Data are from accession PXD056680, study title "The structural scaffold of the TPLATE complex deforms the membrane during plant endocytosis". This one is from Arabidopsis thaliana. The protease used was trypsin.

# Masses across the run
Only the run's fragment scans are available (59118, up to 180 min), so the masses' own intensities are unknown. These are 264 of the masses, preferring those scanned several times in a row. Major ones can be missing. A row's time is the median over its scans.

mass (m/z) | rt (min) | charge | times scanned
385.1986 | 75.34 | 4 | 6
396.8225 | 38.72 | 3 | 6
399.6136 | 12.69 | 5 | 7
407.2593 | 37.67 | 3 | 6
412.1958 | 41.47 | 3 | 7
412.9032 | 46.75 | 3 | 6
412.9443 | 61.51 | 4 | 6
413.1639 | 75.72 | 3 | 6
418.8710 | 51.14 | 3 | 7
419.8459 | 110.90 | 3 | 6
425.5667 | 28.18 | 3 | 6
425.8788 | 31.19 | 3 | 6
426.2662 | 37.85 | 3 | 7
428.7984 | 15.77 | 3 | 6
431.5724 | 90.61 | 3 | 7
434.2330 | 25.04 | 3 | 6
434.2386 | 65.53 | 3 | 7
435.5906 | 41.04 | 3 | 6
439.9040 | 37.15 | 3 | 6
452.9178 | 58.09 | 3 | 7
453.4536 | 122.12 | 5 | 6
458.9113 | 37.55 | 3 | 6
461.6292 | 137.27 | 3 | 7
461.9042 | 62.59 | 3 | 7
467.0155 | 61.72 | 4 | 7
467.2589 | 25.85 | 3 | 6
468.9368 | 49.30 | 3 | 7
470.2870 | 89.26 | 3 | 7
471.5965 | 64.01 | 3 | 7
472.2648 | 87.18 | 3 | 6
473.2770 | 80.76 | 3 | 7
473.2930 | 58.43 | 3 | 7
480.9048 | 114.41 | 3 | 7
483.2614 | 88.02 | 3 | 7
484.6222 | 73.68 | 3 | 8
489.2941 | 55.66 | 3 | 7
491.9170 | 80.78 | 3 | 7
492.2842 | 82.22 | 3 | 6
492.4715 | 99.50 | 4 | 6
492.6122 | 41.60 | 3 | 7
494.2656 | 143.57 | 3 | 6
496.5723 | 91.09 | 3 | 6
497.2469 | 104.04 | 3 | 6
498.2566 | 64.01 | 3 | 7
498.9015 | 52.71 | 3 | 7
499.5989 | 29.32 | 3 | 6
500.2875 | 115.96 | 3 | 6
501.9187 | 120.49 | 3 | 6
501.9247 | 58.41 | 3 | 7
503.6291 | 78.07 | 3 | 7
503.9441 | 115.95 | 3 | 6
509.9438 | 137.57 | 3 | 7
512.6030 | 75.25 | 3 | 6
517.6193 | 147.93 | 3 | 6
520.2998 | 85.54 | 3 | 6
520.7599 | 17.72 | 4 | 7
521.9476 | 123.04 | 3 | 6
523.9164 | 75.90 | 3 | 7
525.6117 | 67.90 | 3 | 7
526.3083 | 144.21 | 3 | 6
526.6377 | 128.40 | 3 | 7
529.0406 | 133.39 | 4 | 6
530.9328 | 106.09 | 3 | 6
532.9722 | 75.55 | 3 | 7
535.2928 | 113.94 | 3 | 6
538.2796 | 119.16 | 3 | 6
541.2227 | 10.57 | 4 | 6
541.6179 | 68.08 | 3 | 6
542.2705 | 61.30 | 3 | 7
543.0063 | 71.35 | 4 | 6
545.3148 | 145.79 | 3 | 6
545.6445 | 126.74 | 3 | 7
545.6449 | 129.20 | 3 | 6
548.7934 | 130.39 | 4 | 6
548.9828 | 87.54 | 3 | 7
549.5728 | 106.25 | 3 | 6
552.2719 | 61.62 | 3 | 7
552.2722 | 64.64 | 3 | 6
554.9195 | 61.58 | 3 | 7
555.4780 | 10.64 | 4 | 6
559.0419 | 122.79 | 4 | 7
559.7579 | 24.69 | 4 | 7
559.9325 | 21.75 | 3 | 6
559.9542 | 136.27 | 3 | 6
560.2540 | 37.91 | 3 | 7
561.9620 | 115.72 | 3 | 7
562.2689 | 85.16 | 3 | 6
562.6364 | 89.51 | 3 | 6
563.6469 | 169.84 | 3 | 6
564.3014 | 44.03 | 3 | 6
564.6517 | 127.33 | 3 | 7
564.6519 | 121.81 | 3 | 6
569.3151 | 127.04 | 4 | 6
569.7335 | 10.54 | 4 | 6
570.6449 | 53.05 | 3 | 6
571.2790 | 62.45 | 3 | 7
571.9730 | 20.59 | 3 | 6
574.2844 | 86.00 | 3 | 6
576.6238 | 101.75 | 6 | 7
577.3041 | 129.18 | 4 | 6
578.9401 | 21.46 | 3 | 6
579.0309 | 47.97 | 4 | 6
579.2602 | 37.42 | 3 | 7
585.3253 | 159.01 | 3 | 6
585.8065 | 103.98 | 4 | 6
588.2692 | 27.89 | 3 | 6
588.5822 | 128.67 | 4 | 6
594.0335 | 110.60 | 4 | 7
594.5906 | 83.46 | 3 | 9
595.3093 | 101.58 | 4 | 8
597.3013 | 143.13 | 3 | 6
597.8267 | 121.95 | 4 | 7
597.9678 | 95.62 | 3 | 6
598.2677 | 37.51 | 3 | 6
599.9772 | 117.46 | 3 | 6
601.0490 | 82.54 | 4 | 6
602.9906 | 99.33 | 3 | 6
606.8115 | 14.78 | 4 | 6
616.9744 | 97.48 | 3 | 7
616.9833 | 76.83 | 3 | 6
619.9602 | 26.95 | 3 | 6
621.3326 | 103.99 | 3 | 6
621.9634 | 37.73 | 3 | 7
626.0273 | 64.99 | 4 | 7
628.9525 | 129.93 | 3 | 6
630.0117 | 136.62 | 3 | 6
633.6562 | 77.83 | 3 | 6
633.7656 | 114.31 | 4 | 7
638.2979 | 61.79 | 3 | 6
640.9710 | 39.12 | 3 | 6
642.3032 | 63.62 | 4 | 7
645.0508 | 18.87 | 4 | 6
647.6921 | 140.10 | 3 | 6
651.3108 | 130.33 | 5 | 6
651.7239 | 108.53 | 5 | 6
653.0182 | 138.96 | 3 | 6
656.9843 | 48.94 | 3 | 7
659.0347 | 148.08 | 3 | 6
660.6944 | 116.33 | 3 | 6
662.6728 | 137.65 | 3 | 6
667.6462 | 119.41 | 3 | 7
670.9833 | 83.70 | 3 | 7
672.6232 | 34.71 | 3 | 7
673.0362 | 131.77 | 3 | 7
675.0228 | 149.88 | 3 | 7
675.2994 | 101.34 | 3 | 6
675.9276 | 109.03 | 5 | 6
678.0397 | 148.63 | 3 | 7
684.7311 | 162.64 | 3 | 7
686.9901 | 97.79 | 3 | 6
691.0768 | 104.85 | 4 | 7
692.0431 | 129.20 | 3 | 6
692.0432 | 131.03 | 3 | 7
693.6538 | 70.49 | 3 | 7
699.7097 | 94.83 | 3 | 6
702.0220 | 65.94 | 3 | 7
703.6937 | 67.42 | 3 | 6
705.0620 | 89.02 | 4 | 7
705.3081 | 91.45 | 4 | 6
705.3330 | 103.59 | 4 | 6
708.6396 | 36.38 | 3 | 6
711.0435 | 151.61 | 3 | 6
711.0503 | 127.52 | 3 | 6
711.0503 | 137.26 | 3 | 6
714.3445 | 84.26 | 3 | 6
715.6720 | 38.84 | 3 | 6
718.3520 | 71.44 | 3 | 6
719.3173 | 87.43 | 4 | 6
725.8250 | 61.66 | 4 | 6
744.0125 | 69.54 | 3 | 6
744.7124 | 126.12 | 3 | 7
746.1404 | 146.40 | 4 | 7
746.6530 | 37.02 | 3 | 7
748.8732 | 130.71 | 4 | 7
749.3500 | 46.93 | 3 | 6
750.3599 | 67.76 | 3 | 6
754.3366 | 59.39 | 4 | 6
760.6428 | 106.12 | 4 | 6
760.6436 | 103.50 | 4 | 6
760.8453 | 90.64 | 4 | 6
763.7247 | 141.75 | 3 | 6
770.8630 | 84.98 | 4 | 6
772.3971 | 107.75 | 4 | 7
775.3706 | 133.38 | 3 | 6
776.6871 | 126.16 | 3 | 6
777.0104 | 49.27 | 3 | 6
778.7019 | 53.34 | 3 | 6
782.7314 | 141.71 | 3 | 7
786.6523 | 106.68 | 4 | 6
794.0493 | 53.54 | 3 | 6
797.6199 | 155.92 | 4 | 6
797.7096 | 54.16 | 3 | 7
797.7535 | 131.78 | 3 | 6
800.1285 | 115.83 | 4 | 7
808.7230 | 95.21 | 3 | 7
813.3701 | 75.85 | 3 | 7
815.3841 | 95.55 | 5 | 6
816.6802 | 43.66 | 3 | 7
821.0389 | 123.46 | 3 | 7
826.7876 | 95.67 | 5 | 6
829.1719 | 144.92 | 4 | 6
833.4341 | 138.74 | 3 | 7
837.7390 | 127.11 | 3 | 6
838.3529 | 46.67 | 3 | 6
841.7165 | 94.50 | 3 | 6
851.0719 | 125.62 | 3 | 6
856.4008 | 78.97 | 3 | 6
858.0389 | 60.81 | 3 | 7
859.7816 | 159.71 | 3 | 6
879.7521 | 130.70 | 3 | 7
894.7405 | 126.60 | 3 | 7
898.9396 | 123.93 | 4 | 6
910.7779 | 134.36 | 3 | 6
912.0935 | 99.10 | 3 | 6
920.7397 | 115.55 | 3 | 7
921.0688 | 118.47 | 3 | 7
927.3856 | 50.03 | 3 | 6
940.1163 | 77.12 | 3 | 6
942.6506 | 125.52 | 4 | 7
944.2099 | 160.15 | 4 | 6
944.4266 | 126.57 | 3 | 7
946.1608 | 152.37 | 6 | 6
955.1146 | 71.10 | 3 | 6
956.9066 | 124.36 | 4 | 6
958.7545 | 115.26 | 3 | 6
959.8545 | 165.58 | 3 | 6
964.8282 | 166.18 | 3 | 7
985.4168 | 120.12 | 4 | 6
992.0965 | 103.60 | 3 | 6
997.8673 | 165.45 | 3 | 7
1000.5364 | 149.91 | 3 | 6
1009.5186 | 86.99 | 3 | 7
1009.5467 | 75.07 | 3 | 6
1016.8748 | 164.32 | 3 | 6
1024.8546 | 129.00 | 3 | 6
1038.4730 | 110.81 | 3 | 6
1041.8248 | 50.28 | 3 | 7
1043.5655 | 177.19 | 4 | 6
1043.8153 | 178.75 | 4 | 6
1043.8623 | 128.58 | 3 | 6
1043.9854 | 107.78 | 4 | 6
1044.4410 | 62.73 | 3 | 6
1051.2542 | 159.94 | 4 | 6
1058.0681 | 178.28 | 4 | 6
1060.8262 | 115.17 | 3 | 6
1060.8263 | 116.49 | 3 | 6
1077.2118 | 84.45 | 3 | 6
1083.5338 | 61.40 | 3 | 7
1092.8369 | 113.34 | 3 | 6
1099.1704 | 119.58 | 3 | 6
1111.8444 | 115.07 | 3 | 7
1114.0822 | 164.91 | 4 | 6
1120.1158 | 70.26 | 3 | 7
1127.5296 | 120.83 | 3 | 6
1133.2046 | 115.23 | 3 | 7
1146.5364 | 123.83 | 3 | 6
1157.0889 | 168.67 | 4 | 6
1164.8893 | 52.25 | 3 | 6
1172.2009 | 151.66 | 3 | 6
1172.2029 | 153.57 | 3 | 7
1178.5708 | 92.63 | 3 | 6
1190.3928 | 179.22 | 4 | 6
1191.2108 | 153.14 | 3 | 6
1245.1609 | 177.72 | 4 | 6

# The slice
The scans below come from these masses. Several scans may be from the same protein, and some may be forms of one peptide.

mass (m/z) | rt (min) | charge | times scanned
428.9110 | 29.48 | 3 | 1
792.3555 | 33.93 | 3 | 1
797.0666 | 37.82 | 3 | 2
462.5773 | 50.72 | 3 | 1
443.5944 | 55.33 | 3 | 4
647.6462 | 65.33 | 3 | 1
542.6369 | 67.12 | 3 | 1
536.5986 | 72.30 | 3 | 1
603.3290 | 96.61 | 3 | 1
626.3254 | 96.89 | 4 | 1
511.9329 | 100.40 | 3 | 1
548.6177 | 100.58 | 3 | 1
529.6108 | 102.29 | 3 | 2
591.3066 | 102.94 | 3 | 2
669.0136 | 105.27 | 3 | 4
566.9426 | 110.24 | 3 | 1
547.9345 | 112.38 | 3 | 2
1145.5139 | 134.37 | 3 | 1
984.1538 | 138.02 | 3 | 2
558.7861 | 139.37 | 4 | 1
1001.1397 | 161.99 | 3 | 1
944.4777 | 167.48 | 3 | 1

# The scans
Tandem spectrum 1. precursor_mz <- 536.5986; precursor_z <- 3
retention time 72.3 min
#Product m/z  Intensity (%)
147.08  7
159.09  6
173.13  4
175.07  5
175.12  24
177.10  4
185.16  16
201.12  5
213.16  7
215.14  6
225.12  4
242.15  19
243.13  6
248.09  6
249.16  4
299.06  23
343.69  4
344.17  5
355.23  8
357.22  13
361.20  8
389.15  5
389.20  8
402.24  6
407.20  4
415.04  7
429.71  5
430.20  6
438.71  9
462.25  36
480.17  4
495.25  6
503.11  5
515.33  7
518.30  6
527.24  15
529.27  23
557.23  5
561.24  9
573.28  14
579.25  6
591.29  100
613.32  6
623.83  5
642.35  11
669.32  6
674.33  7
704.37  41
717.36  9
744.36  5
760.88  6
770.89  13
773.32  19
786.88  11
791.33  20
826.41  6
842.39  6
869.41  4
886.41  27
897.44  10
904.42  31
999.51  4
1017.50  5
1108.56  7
Peak annotations:
mz,ion
175.12,y1
361.20,y2
462.25,y3
591.29,y4
704.37,y5
717.36,y12^2+
760.88,y13^2+
175.07,b2
557.23,b6
791.33,b8
904.42,b9
1017.50,b10
344.17,y2-NH3
573.28,y4-H2O
343.69,y5-H2O^2+
773.32,b8-H2O
886.41,b9-H2O
147.08,a2
173.13,int SL-CO
201.12,int SL
215.14,int IE-CO
225.12,int IE-H2O
243.13,int IE
159.09,imm W
Proposed sequence: SSSTHGFSLIETWR - confident, 99%
From: Uncharacterized protein T18D12_80 (T18D12_80, Q9M239)

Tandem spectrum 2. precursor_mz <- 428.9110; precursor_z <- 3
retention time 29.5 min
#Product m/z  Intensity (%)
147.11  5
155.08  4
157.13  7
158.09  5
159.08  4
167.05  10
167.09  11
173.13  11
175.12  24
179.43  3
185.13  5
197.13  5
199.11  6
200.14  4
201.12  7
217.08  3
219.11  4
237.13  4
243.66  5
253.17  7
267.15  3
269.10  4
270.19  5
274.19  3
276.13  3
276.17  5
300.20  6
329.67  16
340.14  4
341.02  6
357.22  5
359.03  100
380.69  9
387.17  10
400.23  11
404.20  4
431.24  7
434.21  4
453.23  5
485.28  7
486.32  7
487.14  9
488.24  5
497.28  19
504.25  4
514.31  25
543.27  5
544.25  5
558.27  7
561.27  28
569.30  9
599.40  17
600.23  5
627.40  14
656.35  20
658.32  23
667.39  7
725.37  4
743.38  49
Peak annotations:
mz,ion
175.12,y1
504.25,y4
561.27,y5
658.32,y6
329.67,y6^2+
270.19,b2
514.31,b4
627.40,b5
158.09,y1-NH3
543.27,y5-H2O
544.25,y5-NH3
253.17,b2-NH3
497.28,b4-NH3
486.32,a4
599.40,a5
Proposed sequence: IRPFLPGQNSR - confident, 99%
From: Kinesin-like protein KIN-14J (KIN14J, B3H6Z8)

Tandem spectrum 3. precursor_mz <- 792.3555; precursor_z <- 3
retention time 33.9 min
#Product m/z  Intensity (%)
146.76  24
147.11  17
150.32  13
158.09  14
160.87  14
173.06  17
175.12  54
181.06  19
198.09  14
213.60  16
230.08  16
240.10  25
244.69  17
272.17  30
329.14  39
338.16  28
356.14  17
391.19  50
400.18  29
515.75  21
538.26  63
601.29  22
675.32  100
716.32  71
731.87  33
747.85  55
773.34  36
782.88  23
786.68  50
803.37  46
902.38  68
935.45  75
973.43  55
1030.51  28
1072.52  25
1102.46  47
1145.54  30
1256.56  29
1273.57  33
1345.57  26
Peak annotations:
mz,ion
175.12,y1
391.19,y3
538.26,y4
675.32,y5
338.16,y5^2+
803.37,y6
1030.51,y8
515.75,y8^2+
1145.54,y9
1273.57,y10
601.29,b5
716.32,b6
773.34,b7
902.38,b8
973.43,b9
1102.46,b10
1345.57,b12
158.09,y1-NH3
1256.56,y10-NH3
786.68,p-NH3^3+
230.08,int DN
329.14,int AEQ
Proposed sequence: SRDLEDGEAEQDNLQHFSER - confident, 99%
From: a variant or close relative of Paired amphipathic helix protein Sin3-like 2 (SNL2, Q9LFQ3)

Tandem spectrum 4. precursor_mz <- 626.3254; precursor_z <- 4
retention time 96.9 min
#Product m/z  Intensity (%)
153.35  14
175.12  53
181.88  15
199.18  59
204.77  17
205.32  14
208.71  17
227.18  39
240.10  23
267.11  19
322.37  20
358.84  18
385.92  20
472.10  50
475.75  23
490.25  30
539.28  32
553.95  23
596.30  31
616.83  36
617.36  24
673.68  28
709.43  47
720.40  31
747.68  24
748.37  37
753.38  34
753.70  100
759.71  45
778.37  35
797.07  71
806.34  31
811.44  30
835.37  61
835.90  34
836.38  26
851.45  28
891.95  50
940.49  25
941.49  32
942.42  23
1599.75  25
Peak annotations:
mz,ion
175.12,y1
617.36,y5
811.44,y7
940.49,y8
539.28,y9^2+
596.30,y10^2+
891.95,y15^2+
941.49,y16^2+
673.68,y17^3+
797.07,y20^3+
227.18,b2
720.40,b6
199.18,a2
Proposed sequence: ILQEHVLSDYLNHEGHELTVR - confident, 99%
From: hypothetical protein (AT9943_LOCUS18035, A0A7G2F4B1)

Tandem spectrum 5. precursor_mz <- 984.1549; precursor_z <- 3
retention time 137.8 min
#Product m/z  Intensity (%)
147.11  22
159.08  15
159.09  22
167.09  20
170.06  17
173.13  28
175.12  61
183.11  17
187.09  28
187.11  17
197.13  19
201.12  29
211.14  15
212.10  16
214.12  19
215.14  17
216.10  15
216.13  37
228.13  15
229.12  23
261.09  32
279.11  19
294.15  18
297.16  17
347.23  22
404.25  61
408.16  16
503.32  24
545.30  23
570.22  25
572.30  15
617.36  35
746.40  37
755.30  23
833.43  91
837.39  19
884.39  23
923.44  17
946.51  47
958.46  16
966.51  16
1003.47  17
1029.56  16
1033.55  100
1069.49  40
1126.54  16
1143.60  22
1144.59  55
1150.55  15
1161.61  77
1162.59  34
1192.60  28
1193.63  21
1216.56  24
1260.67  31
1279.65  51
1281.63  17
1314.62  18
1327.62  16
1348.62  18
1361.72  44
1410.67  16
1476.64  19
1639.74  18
Peak annotations:
mz,ion
147.11,y1
347.23,y3
404.25,y4
503.32,y5
617.36,y6
746.40,y7
833.43,y8
946.51,y9
1033.55,y10
1161.61,y11
1260.67,y12
1361.72,y13
187.11,b2
884.39,b8
1069.49,b10
1216.56,b11
1476.64,b13
1143.60,y11-H2O
1144.59,y11-NH3
572.30,y11-H2O^2+
173.13,int TV-CO
183.11,int TV-H2O
197.13,int IT-H2O
201.12,int TV
212.10,int PN
214.12,int NV
215.14,int IT
216.10,int QS
216.13,int SK
228.13,int VQ
261.09,int ME
279.11,int FM
408.16,int FME
570.22,int PNEND
Proposed sequence: VSKPNENDGQFMEITVQSLSENVGSLK - confident, 99%
From: Probable splicing factor 3A subunit 1 (At1g14650, Q8RXF1)

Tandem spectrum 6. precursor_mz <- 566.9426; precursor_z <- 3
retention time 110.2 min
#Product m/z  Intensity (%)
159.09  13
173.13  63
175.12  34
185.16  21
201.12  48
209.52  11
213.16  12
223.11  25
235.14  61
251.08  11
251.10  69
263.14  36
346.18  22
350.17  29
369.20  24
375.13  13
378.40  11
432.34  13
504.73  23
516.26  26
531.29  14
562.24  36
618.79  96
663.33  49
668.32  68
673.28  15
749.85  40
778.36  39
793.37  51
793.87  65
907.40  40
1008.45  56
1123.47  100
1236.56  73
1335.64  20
Peak annotations:
mz,ion
175.12,y1
369.20,y2
516.26,y3
663.33,y4
778.36,y5
907.40,y6
1008.45,y7
504.73,y7^2+
1123.47,y8
562.24,y8^2+
1236.56,y9
618.79,y9^2+
1335.64,y10
668.32,y10^2+
749.85,y11^2+
793.37,y12^2+
201.12,b2
346.18,b3-H2O
173.13,a2
185.16,int VL-CO
213.16,int VL
223.11,int SY-CO
235.14,int YV-CO
251.10,int SY
263.14,int YV
350.17,int SYV
793.87,y12^2+ iso1
Proposed sequence: ISYVLDTEDFFH(cam)R - probable, 90%
From: Paired amphipathic helix protein Sin3-like 2 (SNL2, Q9LFQ3)

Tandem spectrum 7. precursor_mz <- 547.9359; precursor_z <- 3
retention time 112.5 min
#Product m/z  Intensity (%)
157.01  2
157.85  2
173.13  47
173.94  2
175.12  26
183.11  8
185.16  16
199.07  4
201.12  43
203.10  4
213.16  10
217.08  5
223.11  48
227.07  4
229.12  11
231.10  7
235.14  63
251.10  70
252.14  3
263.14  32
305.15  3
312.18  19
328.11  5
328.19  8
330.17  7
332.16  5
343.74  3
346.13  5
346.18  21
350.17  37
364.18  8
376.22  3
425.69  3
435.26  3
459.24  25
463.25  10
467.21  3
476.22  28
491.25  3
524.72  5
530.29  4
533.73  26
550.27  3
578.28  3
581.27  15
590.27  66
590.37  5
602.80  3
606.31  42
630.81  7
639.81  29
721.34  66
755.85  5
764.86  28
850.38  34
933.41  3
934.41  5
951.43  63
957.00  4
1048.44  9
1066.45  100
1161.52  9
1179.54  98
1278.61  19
Relative to scan 6, this peptide measures about 57.02 Da lighter. Shared peaks include that scan's b2 and y1. Moved by the same mass: that scan's y2 to 312.18, y3 to 459.24, y4 to 606.31, y5 to 721.34, y6 to 850.38.
Peak annotations:
mz,ion
175.12,y1
312.18,y2
459.24,y3
606.31,y4
721.34,y5
850.38,y6
425.69,y6^2+
951.43,y7
476.22,y7^2+
1066.45,y8
533.73,y8^2+
1179.54,y9
590.27,y9^2+
1278.61,y10
639.81,y10^2+
764.86,y12^2+
201.12,b2
364.18,b3
463.25,b4
933.41,y7-H2O
467.21,y7-H2O^2+
1048.44,y8-H2O
524.72,y8-H2O^2+
1161.52,y9-H2O
581.27,y9-H2O^2+
630.81,y10-H2O^2+
755.85,y12-H2O^2+
183.11,b2-H2O
346.18,b3-H2O
173.13,a2
185.16,int VL-CO
199.07,int DT-H2O
203.10,int TE-CO
213.16,int VL
217.08,int DT
223.11,int SY-CO
229.12,int LD
231.10,int TE
235.14,int YV-CO
251.10,int SY
263.14,int YV
328.19,int VLD
330.17,int LDT
332.16,int SYV-H2O
350.17,int SYV
376.22,int YVL
491.25,int YVLD
Proposed sequence: ISYVLDTEDFFHR - confident, 99%
From: Paired amphipathic helix protein Sin3-like 2 (SNL2, Q9LFQ3)

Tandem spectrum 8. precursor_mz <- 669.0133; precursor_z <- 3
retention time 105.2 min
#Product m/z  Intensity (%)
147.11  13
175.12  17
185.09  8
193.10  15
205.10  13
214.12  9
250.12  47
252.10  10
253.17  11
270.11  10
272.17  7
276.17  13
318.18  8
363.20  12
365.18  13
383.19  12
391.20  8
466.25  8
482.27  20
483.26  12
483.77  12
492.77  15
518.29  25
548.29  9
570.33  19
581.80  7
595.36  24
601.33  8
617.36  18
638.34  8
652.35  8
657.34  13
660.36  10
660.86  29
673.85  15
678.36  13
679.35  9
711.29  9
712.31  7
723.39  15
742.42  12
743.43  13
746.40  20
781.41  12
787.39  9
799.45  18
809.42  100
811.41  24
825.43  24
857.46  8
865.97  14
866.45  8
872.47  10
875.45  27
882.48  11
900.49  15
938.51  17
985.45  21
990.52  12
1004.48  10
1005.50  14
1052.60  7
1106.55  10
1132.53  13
Peak annotations:
mz,ion
147.11,y1
518.29,y5
617.36,y6
746.40,y7
875.45,y8
482.27,b4
595.36,b5
742.42,b6
799.45,b7
900.49,b8
253.17,b2-NH3
175.12,b3-H2O^2+
363.20,b6-NH3^2+
882.48,b8-H2O
318.18,int IFG
Proposed sequence: LRPDIFGTTEEEVSNAVK - confident, 99%
From: Probable splicing factor 3A subunit 1 (At1g14650, Q8RXF1)

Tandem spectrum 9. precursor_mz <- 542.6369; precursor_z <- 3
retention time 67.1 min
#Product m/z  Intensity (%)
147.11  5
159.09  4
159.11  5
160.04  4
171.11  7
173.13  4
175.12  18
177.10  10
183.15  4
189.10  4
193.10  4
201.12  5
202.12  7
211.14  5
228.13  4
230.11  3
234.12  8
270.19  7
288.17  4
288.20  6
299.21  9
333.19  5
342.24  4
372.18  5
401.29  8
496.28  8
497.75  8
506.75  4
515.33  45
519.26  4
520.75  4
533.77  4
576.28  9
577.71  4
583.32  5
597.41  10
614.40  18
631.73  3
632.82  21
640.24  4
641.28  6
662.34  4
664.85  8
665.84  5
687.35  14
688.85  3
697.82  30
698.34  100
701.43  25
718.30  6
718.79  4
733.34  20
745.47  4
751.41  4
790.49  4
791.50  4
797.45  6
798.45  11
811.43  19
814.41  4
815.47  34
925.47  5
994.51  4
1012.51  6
Peak annotations:
mz,ion
175.12,y1
288.20,y2
401.29,y3
515.33,y4
614.40,y5
701.43,y6
815.47,y7
270.19,b2
496.28,b4
583.32,b5
698.34,b6
811.43,b7
925.47,b8
1012.51,b9
506.75,b9^2+
797.45,y7-H2O
798.45,y7-NH3
994.51,b9-H2O
497.75,b9-H2O^2+
183.15,int LP-CO
211.14,int LP
228.13,int IN
Proposed sequence: RLPESDINSVNLLR - confident, 99%
From: Pumilio homolog 5 (APUM5, Q9LJX4)

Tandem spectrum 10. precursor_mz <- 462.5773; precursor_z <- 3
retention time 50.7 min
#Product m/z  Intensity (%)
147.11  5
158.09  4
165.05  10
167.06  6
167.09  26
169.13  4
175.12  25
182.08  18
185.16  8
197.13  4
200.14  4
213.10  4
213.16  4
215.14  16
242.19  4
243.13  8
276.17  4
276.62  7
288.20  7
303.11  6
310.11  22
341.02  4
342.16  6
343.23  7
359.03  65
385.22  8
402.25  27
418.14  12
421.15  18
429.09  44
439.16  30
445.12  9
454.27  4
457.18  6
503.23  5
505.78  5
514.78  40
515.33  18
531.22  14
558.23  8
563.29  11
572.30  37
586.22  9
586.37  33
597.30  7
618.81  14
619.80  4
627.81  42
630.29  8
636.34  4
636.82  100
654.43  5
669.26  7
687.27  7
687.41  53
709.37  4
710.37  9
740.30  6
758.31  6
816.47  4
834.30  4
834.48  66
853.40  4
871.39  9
Peak annotations:
mz,ion
175.12,y1
288.20,y2
402.25,y3
515.33,y4
586.37,y5
687.41,y6
834.48,y7
514.78,y8^2+
572.30,y9^2+
636.82,y10^2+
243.13,b2
276.62,b4^2+
871.39,b7
158.09,y1-NH3
385.22,y3-NH3
816.47,y7-H2O
505.78,y8-H2O^2+
563.29,y9-H2O^2+
627.81,y10-H2O^2+
597.30,b10-H2O^2+
215.14,a2
310.11,int DH(cam)
342.16,int H(cam)F
421.15,int EDH(cam)-H2O
439.16,int EDH(cam)
457.18,int DH(cam)F
558.23,int DH(cam)FT
586.22,int EDH(cam)F
Proposed sequence: IEDH(cam)FTALNLR - likely, 75%
From: Paired amphipathic helix protein Sin3-like 2 (SNL2, Q9LFQ3) (or a close relative), if the peptide is right

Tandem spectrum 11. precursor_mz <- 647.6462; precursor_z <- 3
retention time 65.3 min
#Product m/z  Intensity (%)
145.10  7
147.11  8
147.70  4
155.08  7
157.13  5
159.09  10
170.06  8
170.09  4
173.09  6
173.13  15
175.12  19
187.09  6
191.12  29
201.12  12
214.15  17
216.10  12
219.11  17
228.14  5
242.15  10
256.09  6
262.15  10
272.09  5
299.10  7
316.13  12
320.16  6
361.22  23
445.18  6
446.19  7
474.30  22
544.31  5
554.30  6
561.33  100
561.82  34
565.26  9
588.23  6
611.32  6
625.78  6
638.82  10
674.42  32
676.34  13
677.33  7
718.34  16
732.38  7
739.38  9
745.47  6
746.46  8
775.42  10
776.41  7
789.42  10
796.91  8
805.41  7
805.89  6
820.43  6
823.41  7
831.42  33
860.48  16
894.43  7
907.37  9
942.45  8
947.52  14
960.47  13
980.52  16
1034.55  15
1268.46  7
Peak annotations:
mz,ion
175.12,y1
262.15,y2
361.22,y3
474.30,y4
561.33,y5
674.42,y6
860.48,y8
947.52,y9
1034.55,y10
219.11,b2
320.16,b3
907.37,b9
544.31,y5-NH3
191.12,a2
173.13,int IS-CO
201.12,int IS
Proposed sequence: AFTSGEANESSDAISLVSR - confident, 99%
From: Paired amphipathic helix protein Sin3-like 2 (SNL2, Q9LFQ3)

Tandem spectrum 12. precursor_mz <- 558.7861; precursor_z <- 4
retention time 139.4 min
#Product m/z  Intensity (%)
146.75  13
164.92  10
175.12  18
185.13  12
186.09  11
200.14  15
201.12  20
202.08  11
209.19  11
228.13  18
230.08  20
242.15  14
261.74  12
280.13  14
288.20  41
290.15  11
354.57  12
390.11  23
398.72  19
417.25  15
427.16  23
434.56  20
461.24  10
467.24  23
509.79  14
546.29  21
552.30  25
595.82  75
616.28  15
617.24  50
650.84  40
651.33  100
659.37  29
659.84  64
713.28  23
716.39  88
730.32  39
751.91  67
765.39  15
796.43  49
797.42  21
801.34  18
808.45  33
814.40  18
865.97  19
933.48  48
Peak annotations:
mz,ion
175.12,y1
288.20,y2
417.25,y3
546.29,y4
659.37,y5
796.43,y6
398.72,y6^2+
933.48,y7
467.24,y7^2+
552.30,y9^2+
595.82,y10^2+
659.84,y11^2+
716.39,y12^2+
751.91,y13^2+
808.45,y14^2+
230.08,b2
390.11,b3
617.24,b5
730.32,b6
801.34,b7
650.84,y11-H2O^2+
651.33,y11-NH3^2+
713.28,b6-NH3
202.08,a2
185.13,int IA
200.14,int LN-CO
228.13,int LN
242.15,int LQ
Proposed sequence: NDC(cam)LNIALQSAVHHLEEIR - confident, 99%
From: hypothetical protein (AT9943_LOCUS18035, A0A7G2F4B1)

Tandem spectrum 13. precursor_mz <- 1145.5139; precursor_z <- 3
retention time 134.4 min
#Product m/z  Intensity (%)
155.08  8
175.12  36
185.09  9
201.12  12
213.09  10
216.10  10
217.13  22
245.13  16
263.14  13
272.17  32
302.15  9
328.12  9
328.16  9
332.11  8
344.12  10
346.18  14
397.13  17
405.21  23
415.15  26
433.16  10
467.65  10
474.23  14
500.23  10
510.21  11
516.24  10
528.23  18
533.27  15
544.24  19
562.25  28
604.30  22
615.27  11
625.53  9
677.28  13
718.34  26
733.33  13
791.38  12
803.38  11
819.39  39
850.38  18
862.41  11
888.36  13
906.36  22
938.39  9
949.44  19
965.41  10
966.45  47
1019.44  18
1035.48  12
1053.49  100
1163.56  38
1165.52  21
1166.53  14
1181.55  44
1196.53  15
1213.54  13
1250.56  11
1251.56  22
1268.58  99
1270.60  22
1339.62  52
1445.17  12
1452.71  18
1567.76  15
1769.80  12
Peak annotations:
mz,ion
175.12,y1
405.21,y3
533.27,y4
604.30,y5
718.34,y6
819.39,y7
966.45,y8
1053.49,y9
1181.55,y10
1268.58,y11
1339.62,y12
1452.71,y13
1567.76,y14
1769.80,y16
1445.17,y27^2+
433.16,b4
906.36,b9
1019.44,b10
516.24,y4-NH3
949.44,y8-NH3
1035.48,y9-H2O
1163.56,y10-H2O
1250.56,y11-H2O
1251.56,y11-NH3
213.09,b2-H2O
328.12,b3-H2O
415.15,b4-H2O
528.23,b5-H2O
615.27,b6-H2O
888.36,b9-H2O
201.12,int SL
216.10,int SQ
217.13,int PF-CO
245.13,int PF
328.16,int PFT-H2O
346.18,int PFT
562.25,int PFTTD
Proposed sequence: ETDSLSSDAIASEDPFTTDLASQSFTNAQTER - confident, 99%
From: Pumilio homolog 5 (APUM5, Q9LJX4)

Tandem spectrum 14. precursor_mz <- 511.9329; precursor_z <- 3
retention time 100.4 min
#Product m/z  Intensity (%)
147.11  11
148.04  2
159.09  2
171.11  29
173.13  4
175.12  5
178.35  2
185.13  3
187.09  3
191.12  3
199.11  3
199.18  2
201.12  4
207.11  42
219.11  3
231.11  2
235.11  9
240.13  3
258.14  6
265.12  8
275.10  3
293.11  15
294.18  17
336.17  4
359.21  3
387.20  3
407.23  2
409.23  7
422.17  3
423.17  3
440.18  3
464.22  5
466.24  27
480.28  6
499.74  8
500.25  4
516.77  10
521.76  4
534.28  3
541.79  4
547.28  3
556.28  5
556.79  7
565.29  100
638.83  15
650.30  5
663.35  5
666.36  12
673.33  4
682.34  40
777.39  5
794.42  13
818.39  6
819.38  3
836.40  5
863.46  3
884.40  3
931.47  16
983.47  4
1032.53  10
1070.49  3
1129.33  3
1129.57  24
Peak annotations:
mz,ion
147.11,y1
294.18,y2
480.28,y4
666.36,y5
794.42,y6
931.47,y7
466.24,y7^2+
1032.53,y8
516.77,y8^2+
1129.57,y9
565.29,y9^2+
638.83,y10^2+
682.34,y11^2+
171.11,b2
258.14,b3
777.39,y6-NH3
556.28,y9-H2O^2+
673.33,y11-H2O^2+
240.13,b3-H2O
387.20,b4-H2O
173.13,int IS-CO
199.11,int PT
201.12,int IS
207.11,int SF-CO
235.11,int SF
336.17,int PTH
464.22,int PTHQ
650.30,int PTHQW
159.09,imm W
556.79,y9-H2O^2+ iso1
Proposed sequence: GISFPTHQWSVFK - confident, 99%
From: Uncharacterized protein T18D12_80 (T18D12_80, Q9M239)

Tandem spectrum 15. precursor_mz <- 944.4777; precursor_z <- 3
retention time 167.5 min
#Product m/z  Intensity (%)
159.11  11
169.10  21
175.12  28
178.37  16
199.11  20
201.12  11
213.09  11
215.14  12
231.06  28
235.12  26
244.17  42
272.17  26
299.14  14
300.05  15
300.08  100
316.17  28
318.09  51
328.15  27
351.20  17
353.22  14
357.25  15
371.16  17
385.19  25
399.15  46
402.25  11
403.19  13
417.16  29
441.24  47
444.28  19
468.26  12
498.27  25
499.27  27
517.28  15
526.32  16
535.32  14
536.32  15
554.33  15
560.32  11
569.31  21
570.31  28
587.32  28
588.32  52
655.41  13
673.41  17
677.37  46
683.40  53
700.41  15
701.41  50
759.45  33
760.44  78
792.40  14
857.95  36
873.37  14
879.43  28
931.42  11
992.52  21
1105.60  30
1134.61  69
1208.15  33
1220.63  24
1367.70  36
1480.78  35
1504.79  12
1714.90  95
Peak annotations:
mz,ion
175.12,y1
402.25,y4
677.37,y6
792.40,y7
879.43,y8
992.52,y9
1105.60,y10
1220.63,y11
1367.70,y12
1480.78,y13
1714.90,y15
857.95,y15^2+
1134.61,y20^2+
1208.15,y21^2+
231.06,b2
318.09,b3
417.16,b4
300.08,b3-H2O
399.15,b4-H2O
873.37,b8-H2O
199.11,int PT
201.12,int LS
235.12,int PH
328.15,int PTE
441.24,int PTEL
Proposed sequence: DDSVFPTELLPHLFDLLSDQFGAVR - confident, 99%
From: hypothetical protein (AT9943_LOCUS18035, A0A7G2F4B1)

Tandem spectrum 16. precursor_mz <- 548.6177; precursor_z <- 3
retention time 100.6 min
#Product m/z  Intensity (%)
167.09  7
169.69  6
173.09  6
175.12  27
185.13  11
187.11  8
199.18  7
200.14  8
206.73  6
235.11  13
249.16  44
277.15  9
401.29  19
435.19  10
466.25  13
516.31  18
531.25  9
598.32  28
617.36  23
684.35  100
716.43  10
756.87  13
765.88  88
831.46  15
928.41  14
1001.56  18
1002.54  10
Peak annotations:
mz,ion
175.12,y1
401.29,y3
516.31,y4
617.36,y5
716.43,y6
831.46,y7
1001.56,y9
598.32,y10^2+
684.35,y12^2+
765.88,y13^2+
277.15,b2
928.41,b8
756.87,y13-H2O^2+
249.16,a2
Proposed sequence: LYGDH(cam)GLDVTDLIR - likely, 75%
From: Paired amphipathic helix protein Sin3-like 2 (SNL2, Q9LFQ3), if the peptide is right

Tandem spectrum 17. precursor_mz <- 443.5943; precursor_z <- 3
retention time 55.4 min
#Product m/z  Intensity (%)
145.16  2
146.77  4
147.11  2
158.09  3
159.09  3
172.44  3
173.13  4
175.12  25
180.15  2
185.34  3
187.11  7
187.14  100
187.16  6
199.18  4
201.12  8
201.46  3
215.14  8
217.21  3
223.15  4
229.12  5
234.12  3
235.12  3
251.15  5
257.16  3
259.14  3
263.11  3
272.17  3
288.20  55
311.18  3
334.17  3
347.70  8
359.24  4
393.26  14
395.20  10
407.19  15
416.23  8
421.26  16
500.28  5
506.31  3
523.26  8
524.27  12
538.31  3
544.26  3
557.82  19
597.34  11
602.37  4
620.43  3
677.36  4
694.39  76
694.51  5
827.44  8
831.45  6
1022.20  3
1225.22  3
Peak annotations:
mz,ion
175.12,y1
288.20,y2
500.28,y4
597.34,y5
694.39,y6
347.70,y6^2+
831.45,y7
416.23,y7^2+
557.82,y10^2+
215.14,b2
158.09,y1-NH3
677.36,y6-NH3
187.14,a2
201.12,int DI-CO
223.15,int IH-CO
229.12,int DI
235.12,int HP
251.15,int IH
407.19,int PPPD
421.26,int GIIH
Proposed sequence: TIGIIHPPPDIR - confident, 99%
From: Probable splicing factor 3A subunit 1 (At1g14650, Q8RXF1)

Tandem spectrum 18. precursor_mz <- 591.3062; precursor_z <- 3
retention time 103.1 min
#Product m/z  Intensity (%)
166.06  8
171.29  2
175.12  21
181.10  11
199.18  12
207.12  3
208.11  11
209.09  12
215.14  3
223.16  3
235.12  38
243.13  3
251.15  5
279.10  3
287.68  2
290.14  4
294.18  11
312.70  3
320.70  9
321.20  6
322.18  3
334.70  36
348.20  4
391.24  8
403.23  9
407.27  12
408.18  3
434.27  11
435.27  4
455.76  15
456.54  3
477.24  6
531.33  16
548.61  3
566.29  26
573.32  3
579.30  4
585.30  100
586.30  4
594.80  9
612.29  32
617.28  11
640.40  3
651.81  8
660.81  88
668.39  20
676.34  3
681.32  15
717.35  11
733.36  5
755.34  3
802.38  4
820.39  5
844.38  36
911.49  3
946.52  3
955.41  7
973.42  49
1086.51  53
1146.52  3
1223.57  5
Peak annotations:
mz,ion
175.12,y1
290.14,y2
403.23,y3
566.29,y4
681.32,y5
844.38,y6
973.42,y7
1086.51,y8
1223.57,y9
612.29,y9^2+
660.81,y10^2+
717.35,y11^2+
955.41,y7-H2O
651.81,y10-H2O^2+
208.11,b2-H2O
209.09,b2-NH3
322.18,b3-NH3
434.27,b4-H2O
531.33,b5-H2O
668.39,b6-H2O
334.70,b6-H2O^2+
391.24,b7-H2O^2+
911.49,b8-NH3
455.76,b8-H2O^2+
594.80,b10-H2O^2+
585.30,p-H2O^3+
207.12,int PH-CO
215.14,int LE-CO
223.16,int HL-CO
235.12,int PH
243.13,int LE
251.15,int HL
279.10,int YD
348.20,int IPH
477.24,int PHLE
755.34,int PHLEYD
Proposed sequence: QPIIPHLEYDYLDR - confident, 99%
From: Paired amphipathic helix protein Sin3-like 2 (SNL2, Q9LFQ3)

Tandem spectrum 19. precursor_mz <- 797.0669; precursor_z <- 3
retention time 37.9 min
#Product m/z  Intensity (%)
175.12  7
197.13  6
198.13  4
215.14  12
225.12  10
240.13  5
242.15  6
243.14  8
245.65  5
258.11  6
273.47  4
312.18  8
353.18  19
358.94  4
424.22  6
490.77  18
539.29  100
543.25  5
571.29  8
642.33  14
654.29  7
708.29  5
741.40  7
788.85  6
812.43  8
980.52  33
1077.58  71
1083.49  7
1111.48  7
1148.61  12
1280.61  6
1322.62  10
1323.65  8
Peak annotations:
mz,ion
175.12,y1
571.29,y4
642.33,y5
741.40,y6
812.43,y7
980.52,y9
490.77,y9^2+
1077.58,y10
539.29,y10^2+
1148.61,y11
225.12,b2-H2O
353.18,b3-H2O
424.22,b4-H2O
1111.48,b10-NH3
215.14,a2
240.13,int PAA
242.15,int LQ
258.11,int EQ
Proposed sequence: ELQAEQNNSNLAPPAAVATH(cam)TR - possible, 40%
From: Probable splicing factor 3A subunit 1 (At1g14650, Q8RXF1), if the peptide is right

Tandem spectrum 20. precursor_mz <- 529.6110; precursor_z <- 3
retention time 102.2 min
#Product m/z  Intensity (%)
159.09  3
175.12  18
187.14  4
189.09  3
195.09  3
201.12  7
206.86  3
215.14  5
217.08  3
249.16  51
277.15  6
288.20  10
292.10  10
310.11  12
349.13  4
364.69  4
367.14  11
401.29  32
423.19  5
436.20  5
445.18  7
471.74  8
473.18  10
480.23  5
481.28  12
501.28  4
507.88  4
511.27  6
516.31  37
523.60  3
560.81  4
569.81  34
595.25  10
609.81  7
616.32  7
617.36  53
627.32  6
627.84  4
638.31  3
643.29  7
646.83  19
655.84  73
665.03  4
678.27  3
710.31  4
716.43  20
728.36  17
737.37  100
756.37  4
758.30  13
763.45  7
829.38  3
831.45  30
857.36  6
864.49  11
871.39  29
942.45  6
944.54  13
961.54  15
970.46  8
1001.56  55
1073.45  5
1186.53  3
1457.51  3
Peak annotations:
mz,ion
175.12,y1
288.20,y2
401.29,y3
516.31,y4
617.36,y5
716.43,y6
831.45,y7
944.54,y8
1001.56,y9
501.28,y9^2+
569.81,y10^2+
655.84,y12^2+
737.37,y13^2+
277.15,b2
643.29,b6
756.37,b7
871.39,b8
436.20,b8^2+
970.46,b9
1186.53,b11
560.81,y10-H2O^2+
646.83,y12-H2O^2+
728.36,y13-H2O^2+
249.16,a2
523.60,p-H2O^3+
189.09,int TD-CO
195.09,int HG
201.12,int VT
217.08,int TD
310.11,int GDH
367.14,int GDHG
473.18,int YGDH
Proposed sequence: LYGDHGLDVTDLIR - confident, 99%
From: Paired amphipathic helix protein Sin3-like 2 (SNL2, Q9LFQ3)

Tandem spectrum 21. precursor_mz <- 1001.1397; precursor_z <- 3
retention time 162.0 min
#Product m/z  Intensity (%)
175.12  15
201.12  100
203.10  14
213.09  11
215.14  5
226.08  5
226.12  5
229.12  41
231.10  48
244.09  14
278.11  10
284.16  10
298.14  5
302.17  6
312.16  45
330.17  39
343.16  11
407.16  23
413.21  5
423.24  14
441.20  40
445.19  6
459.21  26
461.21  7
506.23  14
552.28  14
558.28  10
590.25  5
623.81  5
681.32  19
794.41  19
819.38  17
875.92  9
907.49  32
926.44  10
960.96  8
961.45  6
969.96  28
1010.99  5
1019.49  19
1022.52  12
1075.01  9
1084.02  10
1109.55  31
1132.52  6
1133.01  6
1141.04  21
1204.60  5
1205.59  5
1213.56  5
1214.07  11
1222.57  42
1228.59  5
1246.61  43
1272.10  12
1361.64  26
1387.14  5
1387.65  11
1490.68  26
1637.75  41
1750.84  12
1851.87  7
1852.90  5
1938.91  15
Peak annotations:
mz,ion
175.12,y1
423.24,y3
552.28,y4
681.32,y5
794.41,y6
907.49,y7
1022.52,y8
1109.55,y9
1246.61,y10
623.81,y10^2+
1361.64,y11
1490.68,y12
1637.75,y13
819.38,y13^2+
1750.84,y14
875.92,y14^2+
1851.87,y15
926.44,y15^2+
1938.91,y16
969.96,y16^2+
1019.49,y17^2+
1084.02,y18^2+
1141.04,y19^2+
1222.57,y20^2+
1272.10,y21^2+
1387.14,y23^2+
229.12,b2
330.17,b3
459.21,b4
558.28,b5
1228.59,y10-H2O
960.96,y16-H2O^2+
961.45,y16-NH3^2+
1010.99,y17-NH3^2+
1075.01,y18-H2O^2+
1213.56,y20-H2O^2+
1214.07,y20-NH3^2+
312.16,b3-H2O
441.20,b4-H2O
1132.52,b10-H2O
201.12,a2
302.17,a3
203.10,int TE-CO
213.09,int TE-H2O
215.14,int IT
226.08,int NE-H2O
231.10,int TE
244.09,int NE
278.11,int YN
343.16,int NEV
407.16,int YNE
506.23,int EVYN
Proposed sequence: DITEVYNEVSTLFEDHSDLLEEFTR - confident, 99%
From: Paired amphipathic helix protein Sin3-like 2 (SNL2, Q9LFQ3)

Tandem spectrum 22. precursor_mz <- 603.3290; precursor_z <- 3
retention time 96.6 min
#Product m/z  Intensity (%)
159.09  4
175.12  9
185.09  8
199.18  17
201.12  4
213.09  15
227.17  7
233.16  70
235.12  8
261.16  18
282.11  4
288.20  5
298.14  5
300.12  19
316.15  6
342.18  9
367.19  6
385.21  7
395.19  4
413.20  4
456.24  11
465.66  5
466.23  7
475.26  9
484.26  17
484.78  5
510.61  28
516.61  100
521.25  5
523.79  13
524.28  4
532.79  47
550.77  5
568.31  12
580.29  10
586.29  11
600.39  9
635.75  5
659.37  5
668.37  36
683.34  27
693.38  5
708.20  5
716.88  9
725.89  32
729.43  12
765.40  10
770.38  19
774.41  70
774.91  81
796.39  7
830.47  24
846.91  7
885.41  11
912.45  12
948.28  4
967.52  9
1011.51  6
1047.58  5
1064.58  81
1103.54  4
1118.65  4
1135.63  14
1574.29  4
Peak annotations:
mz,ion
175.12,y1
288.20,y2
600.39,y5
729.43,y6
830.47,y7
967.52,y8
1064.58,y9
532.79,y9^2+
1135.63,y10
568.31,y10^2+
668.37,y12^2+
725.89,y13^2+
484.26,y13^3+
774.41,y14^2+
516.61,y14^3+
261.16,b2
475.26,y8-H2O^2+
523.79,y9-H2O^2+
524.28,y9-NH3^2+
659.37,y12-H2O^2+
716.88,y13-H2O^2+
765.40,y14-H2O^2+
233.16,a2
185.09,int PD-CO
199.18,int LL-CO
201.12,int SL
213.09,int PD
227.17,int LL
235.12,int PH
282.11,int PDS-H2O
298.14,int DSL-H2O
300.12,int PDS
316.15,int DSL
413.20,int LPDS
774.91,y14^2+ iso1
Proposed sequence: FLPDSLAPHTEAQLLR - confident, 99%
From: Paired amphipathic helix protein Sin3-like 2 (SNL2, Q9LFQ3)

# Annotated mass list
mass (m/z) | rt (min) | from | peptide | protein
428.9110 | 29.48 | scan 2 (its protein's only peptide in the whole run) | IRPFLPGQNSR | KIN14J (rests on one peptide)
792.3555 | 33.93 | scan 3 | SRDLEDGEAEQDNLQHFSER | a variant or close relative of SNL2
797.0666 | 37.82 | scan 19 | ELQAEQNNSNLAPPAAVATH(cam)TR (only a guess) | At1g14650, if the peptide is right
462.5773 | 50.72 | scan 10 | IEDH(cam)FTALNLR (uncertain) | SNL2 (or a close relative), if the peptide is right
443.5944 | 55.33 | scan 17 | TIGIIHPPPDIR | At1g14650
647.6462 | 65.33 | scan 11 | AFTSGEANESSDAISLVSR | SNL2
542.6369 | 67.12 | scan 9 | RLPESDINSVNLLR | APUM5
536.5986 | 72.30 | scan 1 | SSSTHGFSLIETWR | Uncharacterized protein T18D12_80 (Q9M239)
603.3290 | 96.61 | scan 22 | FLPDSLAPHTEAQLLR | SNL2
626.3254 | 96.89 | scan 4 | ILQEHVLSDYLNHEGHELTVR | hypothetical protein (A0A7G2F4B1)
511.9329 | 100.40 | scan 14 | GISFPTHQWSVFK | Uncharacterized protein T18D12_80 (Q9M239)
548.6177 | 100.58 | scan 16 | LYGDH(cam)GLDVTDLIR (uncertain) | SNL2, if the peptide is right
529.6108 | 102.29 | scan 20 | LYGDHGLDVTDLIR | SNL2
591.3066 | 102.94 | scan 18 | QPIIPHLEYDYLDR | SNL2
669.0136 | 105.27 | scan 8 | LRPDIFGTTEEEVSNAVK | At1g14650
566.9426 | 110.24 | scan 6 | ISYVLDTEDFFH(cam)R | SNL2
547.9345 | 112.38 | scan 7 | ISYVLDTEDFFHR | SNL2
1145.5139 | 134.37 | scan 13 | ETDSLSSDAIASEDPFTTDLASQSFTNAQTER | APUM5
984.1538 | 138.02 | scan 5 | VSKPNENDGQFMEITVQSLSENVGSLK | At1g14650
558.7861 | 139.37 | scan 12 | NDC(cam)LNIALQSAVHHLEEIR | hypothetical protein (A0A7G2F4B1)
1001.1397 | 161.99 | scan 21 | DITEVYNEVSTLFEDHSDLLEEFTR | SNL2
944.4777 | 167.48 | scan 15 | DDSVFPTELLPHLFDLLSDQFGAVR | hypothetical protein (A0A7G2F4B1)

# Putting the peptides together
- Scans 1 and 14: 2 peptides of Uncharacterized protein T18D12_80 (T18D12_80, Q9M239). These scans cover residues 117-129 and 157-170 of its 421 residues.
- Scans 3, 6, 7, 11, 18, 20, 21 and 22: 7 peptides of Paired amphipathic helix protein Sin3-like 2 (SNL2, Q9LFQ3) or of its close relatives. Scans 10 and 16 may belong here too.
- Scans 4, 12 and 15: 3 peptides of hypothetical protein (AT9943_LOCUS18035, A0A7G2F4B1). These scans cover residues 39-63, 708-728 and 833-851 of its 1668 residues.
- Scans 5, 8 and 17: 3 peptides of Probable splicing factor 3A subunit 1 (At1g14650, Q8RXF1). These scans cover residues 58-69, 471-488 and 707-733 of its 785 residues. Scan 19 may belong here too.
- Scans 9 and 13: 2 peptides of Pumilio homolog 5 (APUM5, Q9LJX4). These scans cover residues 239-284 of its 961 residues.